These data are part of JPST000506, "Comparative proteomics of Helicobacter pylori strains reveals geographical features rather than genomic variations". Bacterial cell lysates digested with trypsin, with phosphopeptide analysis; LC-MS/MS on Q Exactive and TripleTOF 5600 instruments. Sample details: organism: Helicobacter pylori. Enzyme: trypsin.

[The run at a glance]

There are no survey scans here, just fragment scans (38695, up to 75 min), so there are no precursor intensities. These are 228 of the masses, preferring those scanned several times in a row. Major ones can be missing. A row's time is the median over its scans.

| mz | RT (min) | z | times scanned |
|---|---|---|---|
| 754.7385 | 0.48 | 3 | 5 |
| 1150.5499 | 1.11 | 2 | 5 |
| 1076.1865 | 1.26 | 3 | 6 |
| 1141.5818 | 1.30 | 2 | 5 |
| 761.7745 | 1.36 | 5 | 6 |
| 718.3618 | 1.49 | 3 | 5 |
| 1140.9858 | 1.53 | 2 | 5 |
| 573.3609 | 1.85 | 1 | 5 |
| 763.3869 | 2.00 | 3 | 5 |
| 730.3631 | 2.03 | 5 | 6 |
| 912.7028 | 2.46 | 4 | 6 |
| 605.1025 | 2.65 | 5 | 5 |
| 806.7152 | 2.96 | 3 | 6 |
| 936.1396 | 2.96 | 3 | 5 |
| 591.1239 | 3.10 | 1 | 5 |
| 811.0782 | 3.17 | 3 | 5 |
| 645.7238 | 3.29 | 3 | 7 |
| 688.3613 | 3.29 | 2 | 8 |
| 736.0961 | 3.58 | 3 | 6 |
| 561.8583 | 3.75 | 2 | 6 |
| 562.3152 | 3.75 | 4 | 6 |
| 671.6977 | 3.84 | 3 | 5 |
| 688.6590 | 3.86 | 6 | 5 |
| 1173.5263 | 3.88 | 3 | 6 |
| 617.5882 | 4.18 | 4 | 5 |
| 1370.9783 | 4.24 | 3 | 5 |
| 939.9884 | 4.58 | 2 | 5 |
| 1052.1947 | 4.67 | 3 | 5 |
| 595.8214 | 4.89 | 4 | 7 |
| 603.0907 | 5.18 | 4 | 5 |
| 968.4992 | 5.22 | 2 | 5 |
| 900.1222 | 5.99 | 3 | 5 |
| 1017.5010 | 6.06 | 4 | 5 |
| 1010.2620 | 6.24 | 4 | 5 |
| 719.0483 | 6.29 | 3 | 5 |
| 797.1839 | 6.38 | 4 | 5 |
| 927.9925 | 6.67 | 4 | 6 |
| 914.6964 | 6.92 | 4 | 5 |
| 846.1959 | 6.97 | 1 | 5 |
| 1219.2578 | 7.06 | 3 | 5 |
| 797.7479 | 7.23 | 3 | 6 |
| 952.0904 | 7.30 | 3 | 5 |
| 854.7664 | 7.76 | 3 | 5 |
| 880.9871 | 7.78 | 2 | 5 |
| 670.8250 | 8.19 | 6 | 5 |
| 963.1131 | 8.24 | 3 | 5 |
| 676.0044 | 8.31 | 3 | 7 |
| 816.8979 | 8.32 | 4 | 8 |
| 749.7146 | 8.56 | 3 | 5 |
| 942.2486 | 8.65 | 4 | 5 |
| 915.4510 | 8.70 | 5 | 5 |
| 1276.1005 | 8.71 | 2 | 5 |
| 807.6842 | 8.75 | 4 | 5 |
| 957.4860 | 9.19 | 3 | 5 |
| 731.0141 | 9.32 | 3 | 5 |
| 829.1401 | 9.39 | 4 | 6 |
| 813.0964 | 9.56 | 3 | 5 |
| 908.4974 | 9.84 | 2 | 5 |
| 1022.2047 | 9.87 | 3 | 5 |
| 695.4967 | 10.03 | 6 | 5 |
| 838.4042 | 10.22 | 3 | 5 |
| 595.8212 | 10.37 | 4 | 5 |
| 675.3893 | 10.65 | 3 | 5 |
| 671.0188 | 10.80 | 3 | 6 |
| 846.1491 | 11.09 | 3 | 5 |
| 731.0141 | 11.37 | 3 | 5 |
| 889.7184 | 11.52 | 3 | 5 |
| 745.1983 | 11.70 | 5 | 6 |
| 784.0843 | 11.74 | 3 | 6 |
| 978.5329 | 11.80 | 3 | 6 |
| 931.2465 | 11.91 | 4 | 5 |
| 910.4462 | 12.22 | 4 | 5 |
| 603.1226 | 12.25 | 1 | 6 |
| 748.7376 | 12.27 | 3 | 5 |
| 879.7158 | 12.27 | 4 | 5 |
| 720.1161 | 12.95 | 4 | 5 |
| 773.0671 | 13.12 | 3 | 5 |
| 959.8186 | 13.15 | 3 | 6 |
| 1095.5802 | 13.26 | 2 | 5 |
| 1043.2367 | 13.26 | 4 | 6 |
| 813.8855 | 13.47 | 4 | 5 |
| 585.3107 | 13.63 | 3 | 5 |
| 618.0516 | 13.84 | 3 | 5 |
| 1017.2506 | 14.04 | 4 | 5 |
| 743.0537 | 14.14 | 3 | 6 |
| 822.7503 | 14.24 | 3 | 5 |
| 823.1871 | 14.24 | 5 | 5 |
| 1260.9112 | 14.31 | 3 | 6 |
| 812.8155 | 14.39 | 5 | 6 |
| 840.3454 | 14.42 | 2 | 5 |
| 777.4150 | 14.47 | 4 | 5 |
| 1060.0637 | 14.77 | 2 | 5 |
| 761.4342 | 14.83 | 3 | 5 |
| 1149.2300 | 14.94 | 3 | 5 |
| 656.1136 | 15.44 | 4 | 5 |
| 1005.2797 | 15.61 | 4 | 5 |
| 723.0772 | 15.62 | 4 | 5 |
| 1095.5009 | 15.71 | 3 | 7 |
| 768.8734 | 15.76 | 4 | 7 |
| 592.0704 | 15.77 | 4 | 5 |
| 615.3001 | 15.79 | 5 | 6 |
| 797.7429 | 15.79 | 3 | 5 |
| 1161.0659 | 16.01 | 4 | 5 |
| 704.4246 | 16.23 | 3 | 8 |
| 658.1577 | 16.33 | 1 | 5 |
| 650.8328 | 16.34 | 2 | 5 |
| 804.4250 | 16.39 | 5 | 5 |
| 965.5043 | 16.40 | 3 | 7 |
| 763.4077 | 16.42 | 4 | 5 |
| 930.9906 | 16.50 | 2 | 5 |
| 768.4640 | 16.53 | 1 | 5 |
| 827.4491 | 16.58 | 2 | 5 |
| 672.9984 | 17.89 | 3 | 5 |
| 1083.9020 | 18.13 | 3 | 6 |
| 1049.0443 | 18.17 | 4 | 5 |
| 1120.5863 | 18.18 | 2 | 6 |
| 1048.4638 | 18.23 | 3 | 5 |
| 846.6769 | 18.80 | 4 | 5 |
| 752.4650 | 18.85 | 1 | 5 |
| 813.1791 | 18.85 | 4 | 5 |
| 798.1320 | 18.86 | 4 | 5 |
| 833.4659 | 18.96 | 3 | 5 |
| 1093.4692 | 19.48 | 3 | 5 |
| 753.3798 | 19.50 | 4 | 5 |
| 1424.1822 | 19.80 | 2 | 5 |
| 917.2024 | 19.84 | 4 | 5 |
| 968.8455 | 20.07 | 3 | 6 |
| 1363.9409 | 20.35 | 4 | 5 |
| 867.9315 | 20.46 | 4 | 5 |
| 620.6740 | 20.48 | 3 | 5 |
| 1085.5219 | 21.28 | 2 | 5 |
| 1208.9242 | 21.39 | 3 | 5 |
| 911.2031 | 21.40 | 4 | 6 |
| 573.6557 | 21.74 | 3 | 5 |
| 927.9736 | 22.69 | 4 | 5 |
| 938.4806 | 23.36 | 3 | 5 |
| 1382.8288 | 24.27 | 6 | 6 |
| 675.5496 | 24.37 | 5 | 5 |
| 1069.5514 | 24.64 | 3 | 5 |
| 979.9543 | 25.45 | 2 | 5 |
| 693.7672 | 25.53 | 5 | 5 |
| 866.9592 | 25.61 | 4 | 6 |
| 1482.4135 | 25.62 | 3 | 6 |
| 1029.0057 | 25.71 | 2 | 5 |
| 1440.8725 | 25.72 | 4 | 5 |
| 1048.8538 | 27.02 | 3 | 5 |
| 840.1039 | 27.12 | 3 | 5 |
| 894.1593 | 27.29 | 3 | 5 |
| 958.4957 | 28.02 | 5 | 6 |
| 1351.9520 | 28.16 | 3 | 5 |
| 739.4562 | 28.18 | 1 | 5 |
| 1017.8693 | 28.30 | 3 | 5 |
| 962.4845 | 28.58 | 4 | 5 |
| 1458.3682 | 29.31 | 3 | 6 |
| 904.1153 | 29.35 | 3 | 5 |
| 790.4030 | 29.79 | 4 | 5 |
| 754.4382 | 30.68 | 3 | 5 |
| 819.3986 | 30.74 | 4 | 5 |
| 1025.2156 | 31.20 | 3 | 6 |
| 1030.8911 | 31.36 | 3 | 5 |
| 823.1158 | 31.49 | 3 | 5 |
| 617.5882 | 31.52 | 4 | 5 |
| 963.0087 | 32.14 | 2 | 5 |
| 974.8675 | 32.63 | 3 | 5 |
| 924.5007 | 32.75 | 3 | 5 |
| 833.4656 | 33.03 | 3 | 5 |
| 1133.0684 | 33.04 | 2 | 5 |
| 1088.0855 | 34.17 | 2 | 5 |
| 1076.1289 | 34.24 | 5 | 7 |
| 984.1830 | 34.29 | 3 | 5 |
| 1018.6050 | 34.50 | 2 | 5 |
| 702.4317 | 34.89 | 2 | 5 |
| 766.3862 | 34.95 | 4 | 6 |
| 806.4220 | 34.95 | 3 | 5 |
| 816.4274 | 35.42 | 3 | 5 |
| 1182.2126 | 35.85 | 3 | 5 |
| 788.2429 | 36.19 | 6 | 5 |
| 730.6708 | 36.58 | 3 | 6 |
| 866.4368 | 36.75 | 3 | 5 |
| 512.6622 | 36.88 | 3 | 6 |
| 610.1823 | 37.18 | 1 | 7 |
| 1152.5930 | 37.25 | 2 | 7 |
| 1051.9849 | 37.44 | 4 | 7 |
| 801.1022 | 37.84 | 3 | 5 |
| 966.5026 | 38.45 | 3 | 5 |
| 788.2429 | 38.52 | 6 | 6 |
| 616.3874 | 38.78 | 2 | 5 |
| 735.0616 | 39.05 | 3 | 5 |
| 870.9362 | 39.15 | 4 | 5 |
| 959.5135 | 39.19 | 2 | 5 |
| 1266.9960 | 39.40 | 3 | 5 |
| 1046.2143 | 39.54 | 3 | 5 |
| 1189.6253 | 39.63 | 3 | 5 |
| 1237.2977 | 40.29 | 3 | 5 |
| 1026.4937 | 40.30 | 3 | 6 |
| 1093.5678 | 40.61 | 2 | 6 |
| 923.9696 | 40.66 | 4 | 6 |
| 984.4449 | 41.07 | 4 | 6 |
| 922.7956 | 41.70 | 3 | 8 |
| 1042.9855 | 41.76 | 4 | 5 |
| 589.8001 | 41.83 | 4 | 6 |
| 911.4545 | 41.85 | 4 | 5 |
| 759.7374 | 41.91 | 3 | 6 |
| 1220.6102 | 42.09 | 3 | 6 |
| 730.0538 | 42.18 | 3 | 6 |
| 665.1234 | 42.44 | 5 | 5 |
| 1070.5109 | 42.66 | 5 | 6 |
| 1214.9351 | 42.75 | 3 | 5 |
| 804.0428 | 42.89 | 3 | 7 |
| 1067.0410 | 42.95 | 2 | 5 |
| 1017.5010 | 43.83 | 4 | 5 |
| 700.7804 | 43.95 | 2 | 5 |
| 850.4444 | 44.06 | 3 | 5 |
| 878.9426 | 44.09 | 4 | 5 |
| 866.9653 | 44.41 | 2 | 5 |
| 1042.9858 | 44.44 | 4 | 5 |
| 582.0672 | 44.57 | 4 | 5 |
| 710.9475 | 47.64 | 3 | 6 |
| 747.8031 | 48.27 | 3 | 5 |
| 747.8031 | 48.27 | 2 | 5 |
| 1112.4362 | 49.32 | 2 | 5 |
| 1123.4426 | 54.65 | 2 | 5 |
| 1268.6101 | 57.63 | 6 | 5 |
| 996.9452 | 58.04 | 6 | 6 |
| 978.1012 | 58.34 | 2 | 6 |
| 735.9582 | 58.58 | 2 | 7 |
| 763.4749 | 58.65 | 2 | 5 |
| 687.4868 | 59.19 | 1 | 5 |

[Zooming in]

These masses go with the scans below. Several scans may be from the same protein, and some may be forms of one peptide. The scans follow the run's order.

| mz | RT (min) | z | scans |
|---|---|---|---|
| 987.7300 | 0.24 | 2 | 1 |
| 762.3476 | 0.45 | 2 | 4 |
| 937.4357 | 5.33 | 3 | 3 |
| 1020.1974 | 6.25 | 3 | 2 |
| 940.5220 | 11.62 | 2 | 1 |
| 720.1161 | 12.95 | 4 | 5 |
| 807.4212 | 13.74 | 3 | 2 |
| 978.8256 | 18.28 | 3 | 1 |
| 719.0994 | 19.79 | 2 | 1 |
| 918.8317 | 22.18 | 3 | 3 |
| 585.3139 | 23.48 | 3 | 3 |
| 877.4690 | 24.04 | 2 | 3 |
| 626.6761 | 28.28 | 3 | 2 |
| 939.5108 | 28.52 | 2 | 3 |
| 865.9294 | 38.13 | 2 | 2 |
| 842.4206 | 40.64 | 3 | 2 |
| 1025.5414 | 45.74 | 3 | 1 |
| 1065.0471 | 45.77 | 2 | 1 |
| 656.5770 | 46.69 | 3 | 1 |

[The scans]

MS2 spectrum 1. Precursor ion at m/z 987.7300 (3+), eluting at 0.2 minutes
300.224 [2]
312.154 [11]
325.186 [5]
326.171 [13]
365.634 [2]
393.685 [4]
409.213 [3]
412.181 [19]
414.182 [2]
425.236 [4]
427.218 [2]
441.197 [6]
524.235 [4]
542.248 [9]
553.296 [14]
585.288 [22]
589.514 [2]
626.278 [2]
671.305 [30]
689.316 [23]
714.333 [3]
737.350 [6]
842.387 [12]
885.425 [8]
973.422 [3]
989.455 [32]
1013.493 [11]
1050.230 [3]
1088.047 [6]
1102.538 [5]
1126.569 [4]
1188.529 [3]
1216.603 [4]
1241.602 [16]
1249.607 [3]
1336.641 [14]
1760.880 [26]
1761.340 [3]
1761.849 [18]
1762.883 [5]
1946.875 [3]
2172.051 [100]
Best match: no reliable match

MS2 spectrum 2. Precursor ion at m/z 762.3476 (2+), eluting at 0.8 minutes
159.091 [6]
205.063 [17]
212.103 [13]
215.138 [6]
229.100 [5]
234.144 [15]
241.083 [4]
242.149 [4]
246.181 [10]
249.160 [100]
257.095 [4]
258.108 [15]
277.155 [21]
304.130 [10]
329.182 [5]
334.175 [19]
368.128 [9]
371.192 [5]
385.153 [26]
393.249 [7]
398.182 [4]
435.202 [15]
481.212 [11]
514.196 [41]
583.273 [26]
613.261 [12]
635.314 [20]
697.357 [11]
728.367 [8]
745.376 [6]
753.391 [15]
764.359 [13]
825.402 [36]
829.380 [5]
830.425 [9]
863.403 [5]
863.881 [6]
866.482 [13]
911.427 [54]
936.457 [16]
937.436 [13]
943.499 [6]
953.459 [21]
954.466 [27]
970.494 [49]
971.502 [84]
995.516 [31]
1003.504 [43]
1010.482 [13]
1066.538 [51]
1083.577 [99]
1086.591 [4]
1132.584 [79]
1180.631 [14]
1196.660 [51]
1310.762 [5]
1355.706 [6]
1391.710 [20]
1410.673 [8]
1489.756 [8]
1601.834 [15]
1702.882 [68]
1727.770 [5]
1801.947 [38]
Best match: C[+39.9949]IQEVFESLC[+57.0215]QK [fair]
From: D-lactate dehydrogenase (cytochrome) (C2R72_08585, A0A2T6V1C8), if the peptide is right
Fragment assignments: 435.202 = y3 +C[+57.0215]QK, 635.314 = y5 +SL, 764.359 = y6 +E, 911.427 = y7 +F, 257.095 = b2 +C[+39.9949]I, 385.153 = b3 +Q, 514.196 = b4 +E, 613.261 = b5 +V, 368.128 = b3-NH3, 229.100 = a2

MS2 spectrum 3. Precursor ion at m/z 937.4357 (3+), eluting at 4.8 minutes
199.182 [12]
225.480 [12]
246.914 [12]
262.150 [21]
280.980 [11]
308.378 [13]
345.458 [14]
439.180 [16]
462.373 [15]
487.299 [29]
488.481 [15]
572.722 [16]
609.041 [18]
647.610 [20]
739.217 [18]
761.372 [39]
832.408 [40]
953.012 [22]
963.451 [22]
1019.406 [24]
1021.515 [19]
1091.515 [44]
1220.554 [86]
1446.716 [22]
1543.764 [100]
Best match: C[+57.0215]ANEETSLNFTPLLEQMAC[+57.0215]NLQAR [good]
From: Protein hydE (HK440_04405, A0AAE7ASX4)
Fragment assignments: 487.299 = y4, 761.372 = y6 +C[+57.0215]N, 832.408 = y7 +A, 963.451 = y8 +M, 1091.515 = y9 +Q, 1220.554 = y10 +E, 1446.716 = y12 +LL, 1543.764 = y13 +P, 1019.406 = b9

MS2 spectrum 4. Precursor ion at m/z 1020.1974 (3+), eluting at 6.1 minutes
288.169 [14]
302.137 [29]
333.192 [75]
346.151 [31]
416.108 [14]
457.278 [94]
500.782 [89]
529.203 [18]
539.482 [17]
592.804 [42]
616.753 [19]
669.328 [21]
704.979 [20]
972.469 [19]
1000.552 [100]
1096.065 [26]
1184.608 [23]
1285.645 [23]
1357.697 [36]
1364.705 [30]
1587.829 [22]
Best match: [-17.0265]-QPHPQSLTVGGVTSVMDILDPTRLAEWK [tentative]
From: Nickel-dependent hydrogenase large subunit (HG562_03740, A0AAE7P6V7), if the peptide is right
Fragment assignments: 333.192 = y2 +WK, 1000.552 = y8, 500.782 = y8(2+), 1587.829 = y13, 346.151 = b3 +[-17.0265]-QPH, 1184.608 = b12, 592.804 = b12(2+), 1285.645 = b13 +T

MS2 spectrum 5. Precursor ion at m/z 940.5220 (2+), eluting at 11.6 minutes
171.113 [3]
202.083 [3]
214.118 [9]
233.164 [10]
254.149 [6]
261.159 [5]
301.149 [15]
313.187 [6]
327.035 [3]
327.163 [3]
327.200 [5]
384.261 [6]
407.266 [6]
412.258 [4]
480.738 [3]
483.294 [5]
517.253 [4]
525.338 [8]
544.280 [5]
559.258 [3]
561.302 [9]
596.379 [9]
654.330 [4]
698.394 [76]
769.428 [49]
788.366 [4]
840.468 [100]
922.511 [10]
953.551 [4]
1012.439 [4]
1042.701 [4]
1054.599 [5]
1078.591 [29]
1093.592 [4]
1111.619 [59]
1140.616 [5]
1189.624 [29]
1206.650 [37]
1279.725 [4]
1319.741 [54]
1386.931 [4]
Best match: LFSNVIQGVC[+57.0215]ILEFLK [good]
From: site-specific DNA-methyltransferase (adenine-specific) (BCM300_01346, A0A238GX08)
Fragment assignments: 407.266 = y3 +FLK, 922.511 = y7, 1078.591 = y9 +GV, 1206.650 = y10 +Q, 1319.741 = y11 +I, 261.159 = b2 +LF, 561.302 = b5 +SNV, 1189.624 = y10-NH3, 544.280 = b5-NH3, 233.164 = a2, 301.149 = internal SNV, 327.200 = internal NVI

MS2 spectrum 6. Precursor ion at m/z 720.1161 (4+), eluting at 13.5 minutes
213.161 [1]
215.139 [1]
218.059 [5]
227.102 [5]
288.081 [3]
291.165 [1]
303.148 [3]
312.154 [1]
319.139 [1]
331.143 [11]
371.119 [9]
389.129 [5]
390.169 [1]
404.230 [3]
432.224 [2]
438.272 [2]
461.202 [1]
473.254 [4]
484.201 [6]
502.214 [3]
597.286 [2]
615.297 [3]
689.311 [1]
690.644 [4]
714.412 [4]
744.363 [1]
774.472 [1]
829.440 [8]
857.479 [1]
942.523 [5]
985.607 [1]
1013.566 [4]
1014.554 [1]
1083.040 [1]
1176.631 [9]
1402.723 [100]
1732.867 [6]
Best match: DGDTILVGGFGLC[+57.0215]GIPEYAIDYIYKK [good]
From: Succinyl-CoA:3-ketoacid coenzyme A transferase subunit A (scoA, P56006)
Fragment assignments: 438.272 = y3 +YKK, 714.412 = y5 +YI, 829.440 = y6 +D, 942.523 = y7 +I, 1013.566 = y8 +A, 1176.631 = y9 +Y, 1402.723 = y11 +PE, 1732.867 = y14 +C[+57.0215]GI, 288.081 = b3 +DGD, 389.129 = b4 +T, 502.214 = b5 +I, 615.297 = b6 +L, 371.119 = b4-H2O, 484.201 = b5-H2O, 597.286 = b6-H2O, 213.161 = internal LV, 215.139 = internal TI, 218.059 = internal C[+57.0215]G, 227.102 = internal PE, 319.139 = internal GGFG, 331.143 = internal GLC[+57.0215], 461.202 = internal PEYA, 689.311 = internal PEYAID

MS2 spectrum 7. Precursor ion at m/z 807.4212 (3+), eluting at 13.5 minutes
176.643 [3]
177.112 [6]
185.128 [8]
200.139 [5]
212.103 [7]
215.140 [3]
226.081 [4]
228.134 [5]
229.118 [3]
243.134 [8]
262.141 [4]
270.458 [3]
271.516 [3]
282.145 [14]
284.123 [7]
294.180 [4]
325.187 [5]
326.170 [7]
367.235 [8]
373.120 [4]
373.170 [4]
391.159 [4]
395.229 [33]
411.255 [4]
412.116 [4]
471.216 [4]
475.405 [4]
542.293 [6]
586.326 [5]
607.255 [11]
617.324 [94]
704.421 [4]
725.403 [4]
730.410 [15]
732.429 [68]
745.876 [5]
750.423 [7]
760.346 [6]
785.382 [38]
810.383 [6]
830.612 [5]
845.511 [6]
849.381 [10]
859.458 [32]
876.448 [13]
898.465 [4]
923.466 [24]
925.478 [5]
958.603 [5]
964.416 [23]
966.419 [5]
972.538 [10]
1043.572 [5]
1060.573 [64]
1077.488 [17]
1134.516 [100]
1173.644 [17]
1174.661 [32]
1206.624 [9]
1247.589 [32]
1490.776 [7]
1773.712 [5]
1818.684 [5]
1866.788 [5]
Best match: YKDLQDIIAILGLDELSEEDK [good]
From: ATP synthase subunit beta (atpD, Q9ZK81)
Fragment assignments: 262.141 = y2 +DK, 607.255 = y5 +SEE, 849.381 = y7 +EL, 964.416 = y8 +D, 1077.488 = y9 +L, 1134.516 = y10 +G, 1247.589 = y11 +L, 876.448 = b7, 1060.573 = b9 +IA, 1173.644 = b10 +I, 373.170 = y3-H2O

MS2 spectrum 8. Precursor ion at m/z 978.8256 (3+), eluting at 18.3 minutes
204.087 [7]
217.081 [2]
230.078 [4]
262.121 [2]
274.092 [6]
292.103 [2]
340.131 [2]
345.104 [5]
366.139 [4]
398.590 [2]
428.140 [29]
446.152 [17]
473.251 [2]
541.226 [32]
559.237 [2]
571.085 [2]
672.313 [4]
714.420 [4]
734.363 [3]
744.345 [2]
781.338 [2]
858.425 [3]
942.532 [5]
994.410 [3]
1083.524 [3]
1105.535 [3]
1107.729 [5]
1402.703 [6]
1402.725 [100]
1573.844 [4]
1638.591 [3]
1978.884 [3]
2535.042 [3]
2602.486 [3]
Best match: [+57.0215]-DGDTILVGGFGLC[+57.0215]GIPEYAIDYIYKK [speculative]
From: Succinyl-CoA:3-ketoacid coenzyme A transferase subunit A (scoA, P56006), if the peptide is right
Fragment assignments: 714.420 = y5, 942.532 = y7 +ID, 1402.725 = y11, 230.078 = b2 +[+57.0215]-DG, 345.104 = b3 +D, 446.152 = b4 +T, 559.237 = b5 +I, 858.425 = y14-NH3(2+), 428.140 = b4-H2O, 541.226 = b5-H2O, 217.081 = internal DT, 262.121 = internal GGF

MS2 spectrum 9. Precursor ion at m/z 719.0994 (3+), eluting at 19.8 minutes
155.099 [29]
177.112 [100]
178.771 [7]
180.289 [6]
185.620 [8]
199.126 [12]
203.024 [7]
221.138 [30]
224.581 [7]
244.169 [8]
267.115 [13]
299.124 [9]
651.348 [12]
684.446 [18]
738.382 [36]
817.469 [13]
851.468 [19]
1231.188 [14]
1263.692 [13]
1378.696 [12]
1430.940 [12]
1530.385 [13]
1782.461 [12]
Best match: not identified

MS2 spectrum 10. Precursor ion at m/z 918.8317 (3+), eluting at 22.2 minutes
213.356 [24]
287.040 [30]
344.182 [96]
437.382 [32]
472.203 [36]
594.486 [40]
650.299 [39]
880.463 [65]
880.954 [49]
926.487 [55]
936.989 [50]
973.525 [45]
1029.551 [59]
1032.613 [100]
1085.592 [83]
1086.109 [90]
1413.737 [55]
Best match: DLQDIIAILGLDELSEEDKKIVER [tentative]
From: a variant or close relative of ATP synthase subunit beta (atpD, Q9ZK81), if the peptide is right
Fragment assignments: 880.463 = y15(2+), 936.989 = y16(2+) +L, 1085.592 = y19(2+) +IAI, 472.203 = b4

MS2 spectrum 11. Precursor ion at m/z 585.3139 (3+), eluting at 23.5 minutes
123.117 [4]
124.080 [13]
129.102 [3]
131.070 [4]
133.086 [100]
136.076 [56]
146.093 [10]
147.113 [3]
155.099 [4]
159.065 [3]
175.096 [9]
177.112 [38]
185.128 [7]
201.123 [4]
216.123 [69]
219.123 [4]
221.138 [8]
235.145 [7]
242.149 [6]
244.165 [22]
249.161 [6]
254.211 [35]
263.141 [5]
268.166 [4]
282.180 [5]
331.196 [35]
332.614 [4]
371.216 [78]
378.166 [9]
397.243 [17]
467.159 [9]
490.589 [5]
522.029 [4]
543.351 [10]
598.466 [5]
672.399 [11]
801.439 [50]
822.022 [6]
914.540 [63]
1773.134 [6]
Best match: VYDLSVYIEEVLSPK [firm]
From: D-lactate dehydrogenase (cytochrome) (C2R72_08585, A0A2T6V1C8)
Fragment assignments: 147.113 = y1 +K, 244.165 = y2 +P, 331.196 = y3 +S, 543.351 = y5 +VL, 672.399 = y6 +E, 801.439 = y7 +E, 263.141 = b2 +VY, 378.166 = b3 +D, 129.102 = y1-H2O, 235.145 = a2, 397.243 = internal VLSP, 136.076 = Y immonium

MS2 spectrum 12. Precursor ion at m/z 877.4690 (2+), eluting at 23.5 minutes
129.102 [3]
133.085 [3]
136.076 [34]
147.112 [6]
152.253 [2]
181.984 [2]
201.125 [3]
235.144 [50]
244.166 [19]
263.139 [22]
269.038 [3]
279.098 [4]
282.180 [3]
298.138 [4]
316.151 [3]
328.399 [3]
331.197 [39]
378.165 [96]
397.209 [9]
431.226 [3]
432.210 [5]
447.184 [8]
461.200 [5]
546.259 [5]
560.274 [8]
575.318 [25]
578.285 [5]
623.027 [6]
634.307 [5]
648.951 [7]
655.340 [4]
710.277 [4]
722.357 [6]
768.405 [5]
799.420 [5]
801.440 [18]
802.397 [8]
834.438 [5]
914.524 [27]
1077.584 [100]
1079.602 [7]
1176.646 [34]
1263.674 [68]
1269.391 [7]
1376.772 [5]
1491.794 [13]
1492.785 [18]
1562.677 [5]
The same neutral mass as scan 11, at another charge and at about the same time. Shared peaks include that scan's b2, b3, y1, y2, y3 and y7.
Best match: VYDLSVYIEEVLSPK [firm]
From: D-lactate dehydrogenase (cytochrome) (C2R72_08585, A0A2T6V1C8)
Fragment assignments: 147.112 = y1 +K, 244.166 = y2 +P, 331.197 = y3 +S, 801.440 = y7, 914.524 = y8 +I, 1077.584 = y9 +Y, 1176.646 = y10 +V, 1263.674 = y11 +S, 1376.772 = y12 +L, 1491.794 = y13 +D, 263.139 = b2 +VY, 378.165 = b3 +D, 578.285 = b5 +LS, 129.102 = y1-H2O, 560.274 = b5-H2O, 235.144 = a2, 201.125 = internal LS, 279.098 = internal YD, 298.138 = internal DLS-H2O, 316.151 = internal DLS, 136.076 = Y immonium, 1492.785 = y13 iso1

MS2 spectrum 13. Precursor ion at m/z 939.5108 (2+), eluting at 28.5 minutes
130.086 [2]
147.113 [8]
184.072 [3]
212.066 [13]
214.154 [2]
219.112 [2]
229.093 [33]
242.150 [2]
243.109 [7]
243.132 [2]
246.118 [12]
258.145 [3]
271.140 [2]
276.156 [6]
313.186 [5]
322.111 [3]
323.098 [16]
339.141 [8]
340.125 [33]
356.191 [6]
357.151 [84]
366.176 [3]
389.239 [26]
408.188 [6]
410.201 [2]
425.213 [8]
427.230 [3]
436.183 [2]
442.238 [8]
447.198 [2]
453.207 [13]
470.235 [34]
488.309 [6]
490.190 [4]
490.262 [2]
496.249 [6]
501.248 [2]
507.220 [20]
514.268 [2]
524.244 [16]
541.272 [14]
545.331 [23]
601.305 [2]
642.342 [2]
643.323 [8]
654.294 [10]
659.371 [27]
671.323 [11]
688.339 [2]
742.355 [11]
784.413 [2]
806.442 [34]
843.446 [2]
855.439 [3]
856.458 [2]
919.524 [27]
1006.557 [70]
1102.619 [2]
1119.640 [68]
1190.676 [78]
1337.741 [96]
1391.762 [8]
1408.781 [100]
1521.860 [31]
Best match: NNQLAFALSLFNGVLEK [firm]
From: Transcription antitermination protein NusB (nusB, A0A1A9HDK7)
Fragment assignments: 147.113 = y1 +K, 276.156 = y2 +E, 389.239 = y3 +L, 488.309 = y4 +V, 545.331 = y5 +G, 659.371 = y6 +N, 806.442 = y7 +F, 919.524 = y8 +L, 1006.557 = y9 +S, 1119.640 = y10 +L, 1190.676 = y11 +A, 1337.741 = y12 +F, 1408.781 = y13 +A, 1521.860 = y14 +L, 229.093 = b2 +NN, 357.151 = b3 +Q, 470.235 = b4 +L, 541.272 = b5 +A, 688.339 = b6 +F, 130.086 = y1-NH3, 258.145 = y2-H2O, 642.342 = y6-NH3, 1102.619 = y10-NH3, 1391.762 = y13-NH3, 212.066 = b2-NH3, 339.141 = b3-H2O, 340.125 = b3-NH3, 453.207 = b4-NH3, 524.244 = b5-NH3, 742.355 = b7-NH3, 855.439 = b8-NH3, 442.238 = a4, 214.154 = internal QL-CO, 219.112 = internal AF, 242.150 = internal QL, 243.109 = internal NQ, 243.132 = internal LE, 271.140 = internal NGV, 313.186 = internal QLA, 356.191 = internal NQL, 427.230 = internal NQLA

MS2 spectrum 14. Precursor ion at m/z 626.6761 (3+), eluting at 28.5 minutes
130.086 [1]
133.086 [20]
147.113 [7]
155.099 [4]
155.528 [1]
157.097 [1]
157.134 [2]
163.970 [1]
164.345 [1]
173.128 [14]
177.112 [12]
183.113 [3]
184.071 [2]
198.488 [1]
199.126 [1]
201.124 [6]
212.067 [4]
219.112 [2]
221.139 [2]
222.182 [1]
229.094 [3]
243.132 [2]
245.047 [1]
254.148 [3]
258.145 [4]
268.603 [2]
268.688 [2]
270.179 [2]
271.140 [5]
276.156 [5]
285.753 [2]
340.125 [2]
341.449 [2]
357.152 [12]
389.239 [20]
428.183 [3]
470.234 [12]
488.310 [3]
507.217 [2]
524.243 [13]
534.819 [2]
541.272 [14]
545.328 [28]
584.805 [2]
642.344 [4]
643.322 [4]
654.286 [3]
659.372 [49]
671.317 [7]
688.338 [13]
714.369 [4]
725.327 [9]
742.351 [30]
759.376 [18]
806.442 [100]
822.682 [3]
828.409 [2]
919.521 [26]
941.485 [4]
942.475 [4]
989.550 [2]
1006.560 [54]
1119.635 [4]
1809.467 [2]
Same neutral mass as scan 13, in a different charge state and at about the same time. Shared peaks include that scan's y3, y4, y5, y6, y7, y8, y9 and y10.
Best match: NNQLAFALSLFNGVLEK [firm]
From: Transcription antitermination protein NusB (nusB, A0A1A9HDK7)
Fragment assignments: 147.113 = y1 +K, 276.156 = y2 +E, 389.239 = y3 +L, 488.310 = y4 +V, 545.328 = y5 +G, 659.372 = y6 +N, 806.442 = y7 +F, 919.521 = y8 +L, 1006.560 = y9 +S, 1119.635 = y10 +L, 229.094 = b2 +NN, 357.152 = b3 +Q, 470.234 = b4 +L, 541.272 = b5 +A, 688.338 = b6 +F, 759.376 = b7 +A, 130.086 = y1-NH3, 258.145 = y2-H2O, 642.344 = y6-NH3, 212.067 = b2-NH3, 340.125 = b3-NH3, 524.243 = b5-NH3, 671.317 = b6-NH3, 742.351 = b7-NH3, 941.485 = b9-H2O, 942.475 = b9-NH3, 157.097 = internal GV, 173.128 = internal LS-CO, 183.113 = internal LS-H2O, 201.124 = internal LS, 219.112 = internal AF, 243.132 = internal LE, 270.179 = internal GVL, 271.140 = internal NGV

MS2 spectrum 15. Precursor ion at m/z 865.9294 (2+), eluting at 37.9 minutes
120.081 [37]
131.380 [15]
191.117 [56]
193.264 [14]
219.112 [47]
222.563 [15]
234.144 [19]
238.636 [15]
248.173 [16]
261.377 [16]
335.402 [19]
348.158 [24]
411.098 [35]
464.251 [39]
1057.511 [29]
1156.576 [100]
Best match: AFENLVSDMFLMVSK [good]
From: D-lactate dehydrogenase (cytochrome) (C2R72_08585, A0A2T6V1C8)
Fragment assignments: 234.144 = y2 +SK, 464.251 = y4 +MV, 1057.511 = y9, 1156.576 = y10 +V, 219.112 = b2 +AF, 348.158 = b3 +E, 191.117 = a2, 120.081 = F immonium

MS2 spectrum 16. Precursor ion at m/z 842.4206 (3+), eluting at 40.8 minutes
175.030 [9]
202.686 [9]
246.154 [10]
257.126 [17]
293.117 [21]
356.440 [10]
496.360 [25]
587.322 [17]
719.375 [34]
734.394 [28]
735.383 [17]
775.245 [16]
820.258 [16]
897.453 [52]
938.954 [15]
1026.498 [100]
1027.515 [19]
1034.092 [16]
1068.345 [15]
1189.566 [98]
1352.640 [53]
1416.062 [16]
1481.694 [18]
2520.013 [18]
Best match: QSVYLQVVQQYYEYFNNLAR [good]
From: Outer-membrane protein of the hefABC efflux system (hefA, A0A238GUZ6)
Fragment assignments: 246.154 = y2 +AR, 587.322 = y5 +NNL, 734.394 = y6 +F, 897.453 = y7 +Y, 1026.498 = y8 +E, 1189.566 = y9 +Y, 1352.640 = y10 +Y, 719.375 = b6, 257.126 = internal QQ

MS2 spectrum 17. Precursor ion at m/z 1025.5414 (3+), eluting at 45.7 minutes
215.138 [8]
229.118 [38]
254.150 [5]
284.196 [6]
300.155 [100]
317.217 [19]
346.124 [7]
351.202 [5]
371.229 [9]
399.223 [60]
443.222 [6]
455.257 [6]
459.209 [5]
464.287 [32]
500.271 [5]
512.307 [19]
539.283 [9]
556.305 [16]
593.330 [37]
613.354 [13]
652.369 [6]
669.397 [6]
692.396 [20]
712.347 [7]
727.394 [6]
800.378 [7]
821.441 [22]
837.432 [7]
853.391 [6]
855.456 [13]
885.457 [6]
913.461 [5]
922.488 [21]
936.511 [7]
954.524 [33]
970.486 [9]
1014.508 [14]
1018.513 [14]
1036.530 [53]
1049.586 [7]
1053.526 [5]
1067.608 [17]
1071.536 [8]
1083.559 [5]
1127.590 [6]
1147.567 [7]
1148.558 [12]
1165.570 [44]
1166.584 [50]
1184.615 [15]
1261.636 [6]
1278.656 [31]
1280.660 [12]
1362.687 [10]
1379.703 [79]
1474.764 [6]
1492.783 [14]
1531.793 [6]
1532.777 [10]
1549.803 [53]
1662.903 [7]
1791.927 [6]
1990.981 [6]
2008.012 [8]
Best match: DIAVLTGGQVISEELGLTLENTEVEFLGK [fair]
Fragment assignments: 317.217 = y3 +LGK, 464.287 = y4 +F, 593.330 = y5 +E, 692.396 = y6 +V, 821.441 = y7 +E, 922.488 = y8 +T, 1036.530 = y9 +N, 1165.570 = y10 +E, 1278.656 = y11 +L, 1379.703 = y12 +T, 1492.783 = y13 +L, 1549.803 = y14 +G, 1662.903 = y15 +L, 1791.927 = y16 +E, 2008.012 = y18 +SE, 229.118 = b2 +DI, 300.155 = b3 +A, 399.223 = b4 +V, 512.307 = b5 +L, 613.354 = b6 +T, 727.394 = b8 +GG, 855.456 = b9 +Q, 954.524 = b10 +V, 1067.608 = b11 +I, 1018.513 = y9-H2O, 1147.567 = y10-H2O, 1261.636 = y11-NH3, 1362.687 = y12-NH3, 1474.764 = y13-H2O, 1531.793 = y14-H2O, 1532.777 = y14-NH3, 1990.981 = y18-NH3, 652.369 = b7-H2O, 936.511 = b10-H2O, 371.229 = a4, 215.138 = internal LT, 284.196 = internal IAV, 346.124 = internal SEE, 459.209 = internal ISEE, 1166.584 = y10 iso1

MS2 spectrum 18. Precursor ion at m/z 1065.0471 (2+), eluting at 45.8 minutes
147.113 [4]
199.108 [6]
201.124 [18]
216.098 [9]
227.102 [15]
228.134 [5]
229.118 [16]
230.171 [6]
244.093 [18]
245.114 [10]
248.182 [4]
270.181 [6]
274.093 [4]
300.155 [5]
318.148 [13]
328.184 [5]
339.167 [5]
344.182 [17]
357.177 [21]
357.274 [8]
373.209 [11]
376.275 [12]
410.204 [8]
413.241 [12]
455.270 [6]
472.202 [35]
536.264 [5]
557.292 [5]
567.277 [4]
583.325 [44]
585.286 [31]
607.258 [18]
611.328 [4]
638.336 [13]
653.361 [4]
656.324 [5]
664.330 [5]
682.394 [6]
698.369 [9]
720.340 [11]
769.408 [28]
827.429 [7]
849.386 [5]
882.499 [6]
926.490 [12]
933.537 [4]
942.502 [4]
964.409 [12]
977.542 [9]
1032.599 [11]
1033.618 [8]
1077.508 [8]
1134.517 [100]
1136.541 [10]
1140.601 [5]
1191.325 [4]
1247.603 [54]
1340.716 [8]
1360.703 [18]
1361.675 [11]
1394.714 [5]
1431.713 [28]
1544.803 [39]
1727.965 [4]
Compared with scan 7, the neutral mass is about 291.16 Da lighter. Shared peaks include scan 7's y5, y7, y8, y9, y10 and y11. Shifted by that mass: scan 7's b7 to 585.286 (b5 here), b9 to 769.408 (b7 here), b10 to 882.499 (b8 here).
Best match: DLQDIIAILGLDELSEEDK [firm]
From: ATP synthase subunit beta (atpD, Q9ZK81)
Fragment assignments: 147.113 = y1 +K, 607.258 = y5, 720.340 = y6 +L, 849.386 = y7 +E, 964.409 = y8 +D, 1077.508 = y9 +L, 1134.517 = y10 +G, 1247.603 = y11 +L, 1360.703 = y12 +I, 1431.713 = y13 +A, 1544.803 = y14 +I, 229.118 = b2 +DL, 357.177 = b3 +Q, 472.202 = b4 +D, 585.286 = b5 +I, 698.369 = b6 +I, 769.408 = b7 +A, 882.499 = b8 +I, 245.114 = y2-NH3, 339.167 = b3-H2O, 567.277 = b5-H2O, 201.124 = a2, 557.292 = a5, 216.098 = internal QD-CO, 244.093 = internal QD, 413.241 = internal DIIA

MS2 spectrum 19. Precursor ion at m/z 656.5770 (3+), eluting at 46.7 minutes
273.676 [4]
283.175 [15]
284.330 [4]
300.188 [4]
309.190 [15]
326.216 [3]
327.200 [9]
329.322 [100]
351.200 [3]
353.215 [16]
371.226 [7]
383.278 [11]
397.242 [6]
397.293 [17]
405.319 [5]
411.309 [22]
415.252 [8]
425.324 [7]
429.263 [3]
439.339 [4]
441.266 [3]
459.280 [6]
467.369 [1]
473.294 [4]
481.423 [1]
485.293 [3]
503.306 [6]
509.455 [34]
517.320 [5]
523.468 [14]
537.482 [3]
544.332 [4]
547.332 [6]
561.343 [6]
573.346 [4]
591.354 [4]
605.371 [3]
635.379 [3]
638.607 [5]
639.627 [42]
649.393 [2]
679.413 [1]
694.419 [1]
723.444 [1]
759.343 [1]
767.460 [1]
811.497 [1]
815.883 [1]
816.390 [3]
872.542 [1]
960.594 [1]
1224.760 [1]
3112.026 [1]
Best match: unknown

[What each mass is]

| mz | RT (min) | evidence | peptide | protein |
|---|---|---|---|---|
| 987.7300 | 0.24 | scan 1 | not assigned | - |
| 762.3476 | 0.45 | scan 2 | C[+39.9949]IQEVFESLC[+57.0215]QK (uncertain) | D-lactate dehydrogenase (cytochrome) (A0A2T6V1C8), if the peptide is right |
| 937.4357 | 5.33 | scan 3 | C[+57.0215]ANEETSLNFTPLLEQMAC[+57.0215]NLQAR | Protein hydE (A0AAE7ASX4) |
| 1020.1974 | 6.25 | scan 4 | [-17.0265]-QPHPQSLTVGGVTSVMDILDPTRLAEWK (uncertain) | Nickel-dependent hydrogenase large subunit (A0AAE7P6V7), if the peptide is right |
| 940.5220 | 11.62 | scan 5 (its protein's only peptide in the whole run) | LFSNVIQGVC[+57.0215]ILEFLK | site-specific DNA-methyltransferase (adenine-specific) (A0A238GX08) (rests on one peptide) |
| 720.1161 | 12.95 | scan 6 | DGDTILVGGFGLC[+57.0215]GIPEYAIDYIYKK | scoA |
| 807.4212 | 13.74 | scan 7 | YKDLQDIIAILGLDELSEEDK | atpD |
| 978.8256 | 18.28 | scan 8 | [+57.0215]-DGDTILVGGFGLC[+57.0215]GIPEYAIDYIYKK (only a guess) | scoA, if the peptide is right |
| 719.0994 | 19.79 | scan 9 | not assigned | - |
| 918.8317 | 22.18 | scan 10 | DLQDIIAILGLDELSEEDKKIVER (uncertain) | a variant or close relative of atpD, if the peptide is right |
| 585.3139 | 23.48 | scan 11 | VYDLSVYIEEVLSPK | D-lactate dehydrogenase (cytochrome) (A0A2T6V1C8) |
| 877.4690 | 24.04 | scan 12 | VYDLSVYIEEVLSPK | D-lactate dehydrogenase (cytochrome) (A0A2T6V1C8) |
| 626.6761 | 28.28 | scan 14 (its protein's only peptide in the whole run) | NNQLAFALSLFNGVLEK | nusB (rests on one peptide) |
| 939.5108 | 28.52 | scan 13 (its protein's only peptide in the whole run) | NNQLAFALSLFNGVLEK | nusB (rests on one peptide) |
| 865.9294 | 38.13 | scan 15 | AFENLVSDMFLMVSK | D-lactate dehydrogenase (cytochrome) (A0A2T6V1C8) |
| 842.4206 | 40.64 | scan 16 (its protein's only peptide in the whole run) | QSVYLQVVQQYYEYFNNLAR | hefA (rests on one peptide) |
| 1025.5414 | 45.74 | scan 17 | DIAVLTGGQVISEELGLTLENTEVEFLGK (uncertain) | - |
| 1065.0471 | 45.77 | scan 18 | DLQDIIAILGLDELSEEDK | atpD |
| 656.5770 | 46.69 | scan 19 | not assigned | - |

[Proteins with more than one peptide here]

- Scans 7 and 18: 2 peptides of ATP synthase subunit beta (atpD, Q9ZK81). These scans cover residues 374-394 of its 469 residues. Scan 10 may belong here too.
- Scans 11, 12 and 15: 2 peptides of D-lactate dehydrogenase (cytochrome) (C2R72_08585, A0A2T6V1C8). These scans cover residues 460-474 and 822-836 of its 948 residues. Scan 2 may belong here too.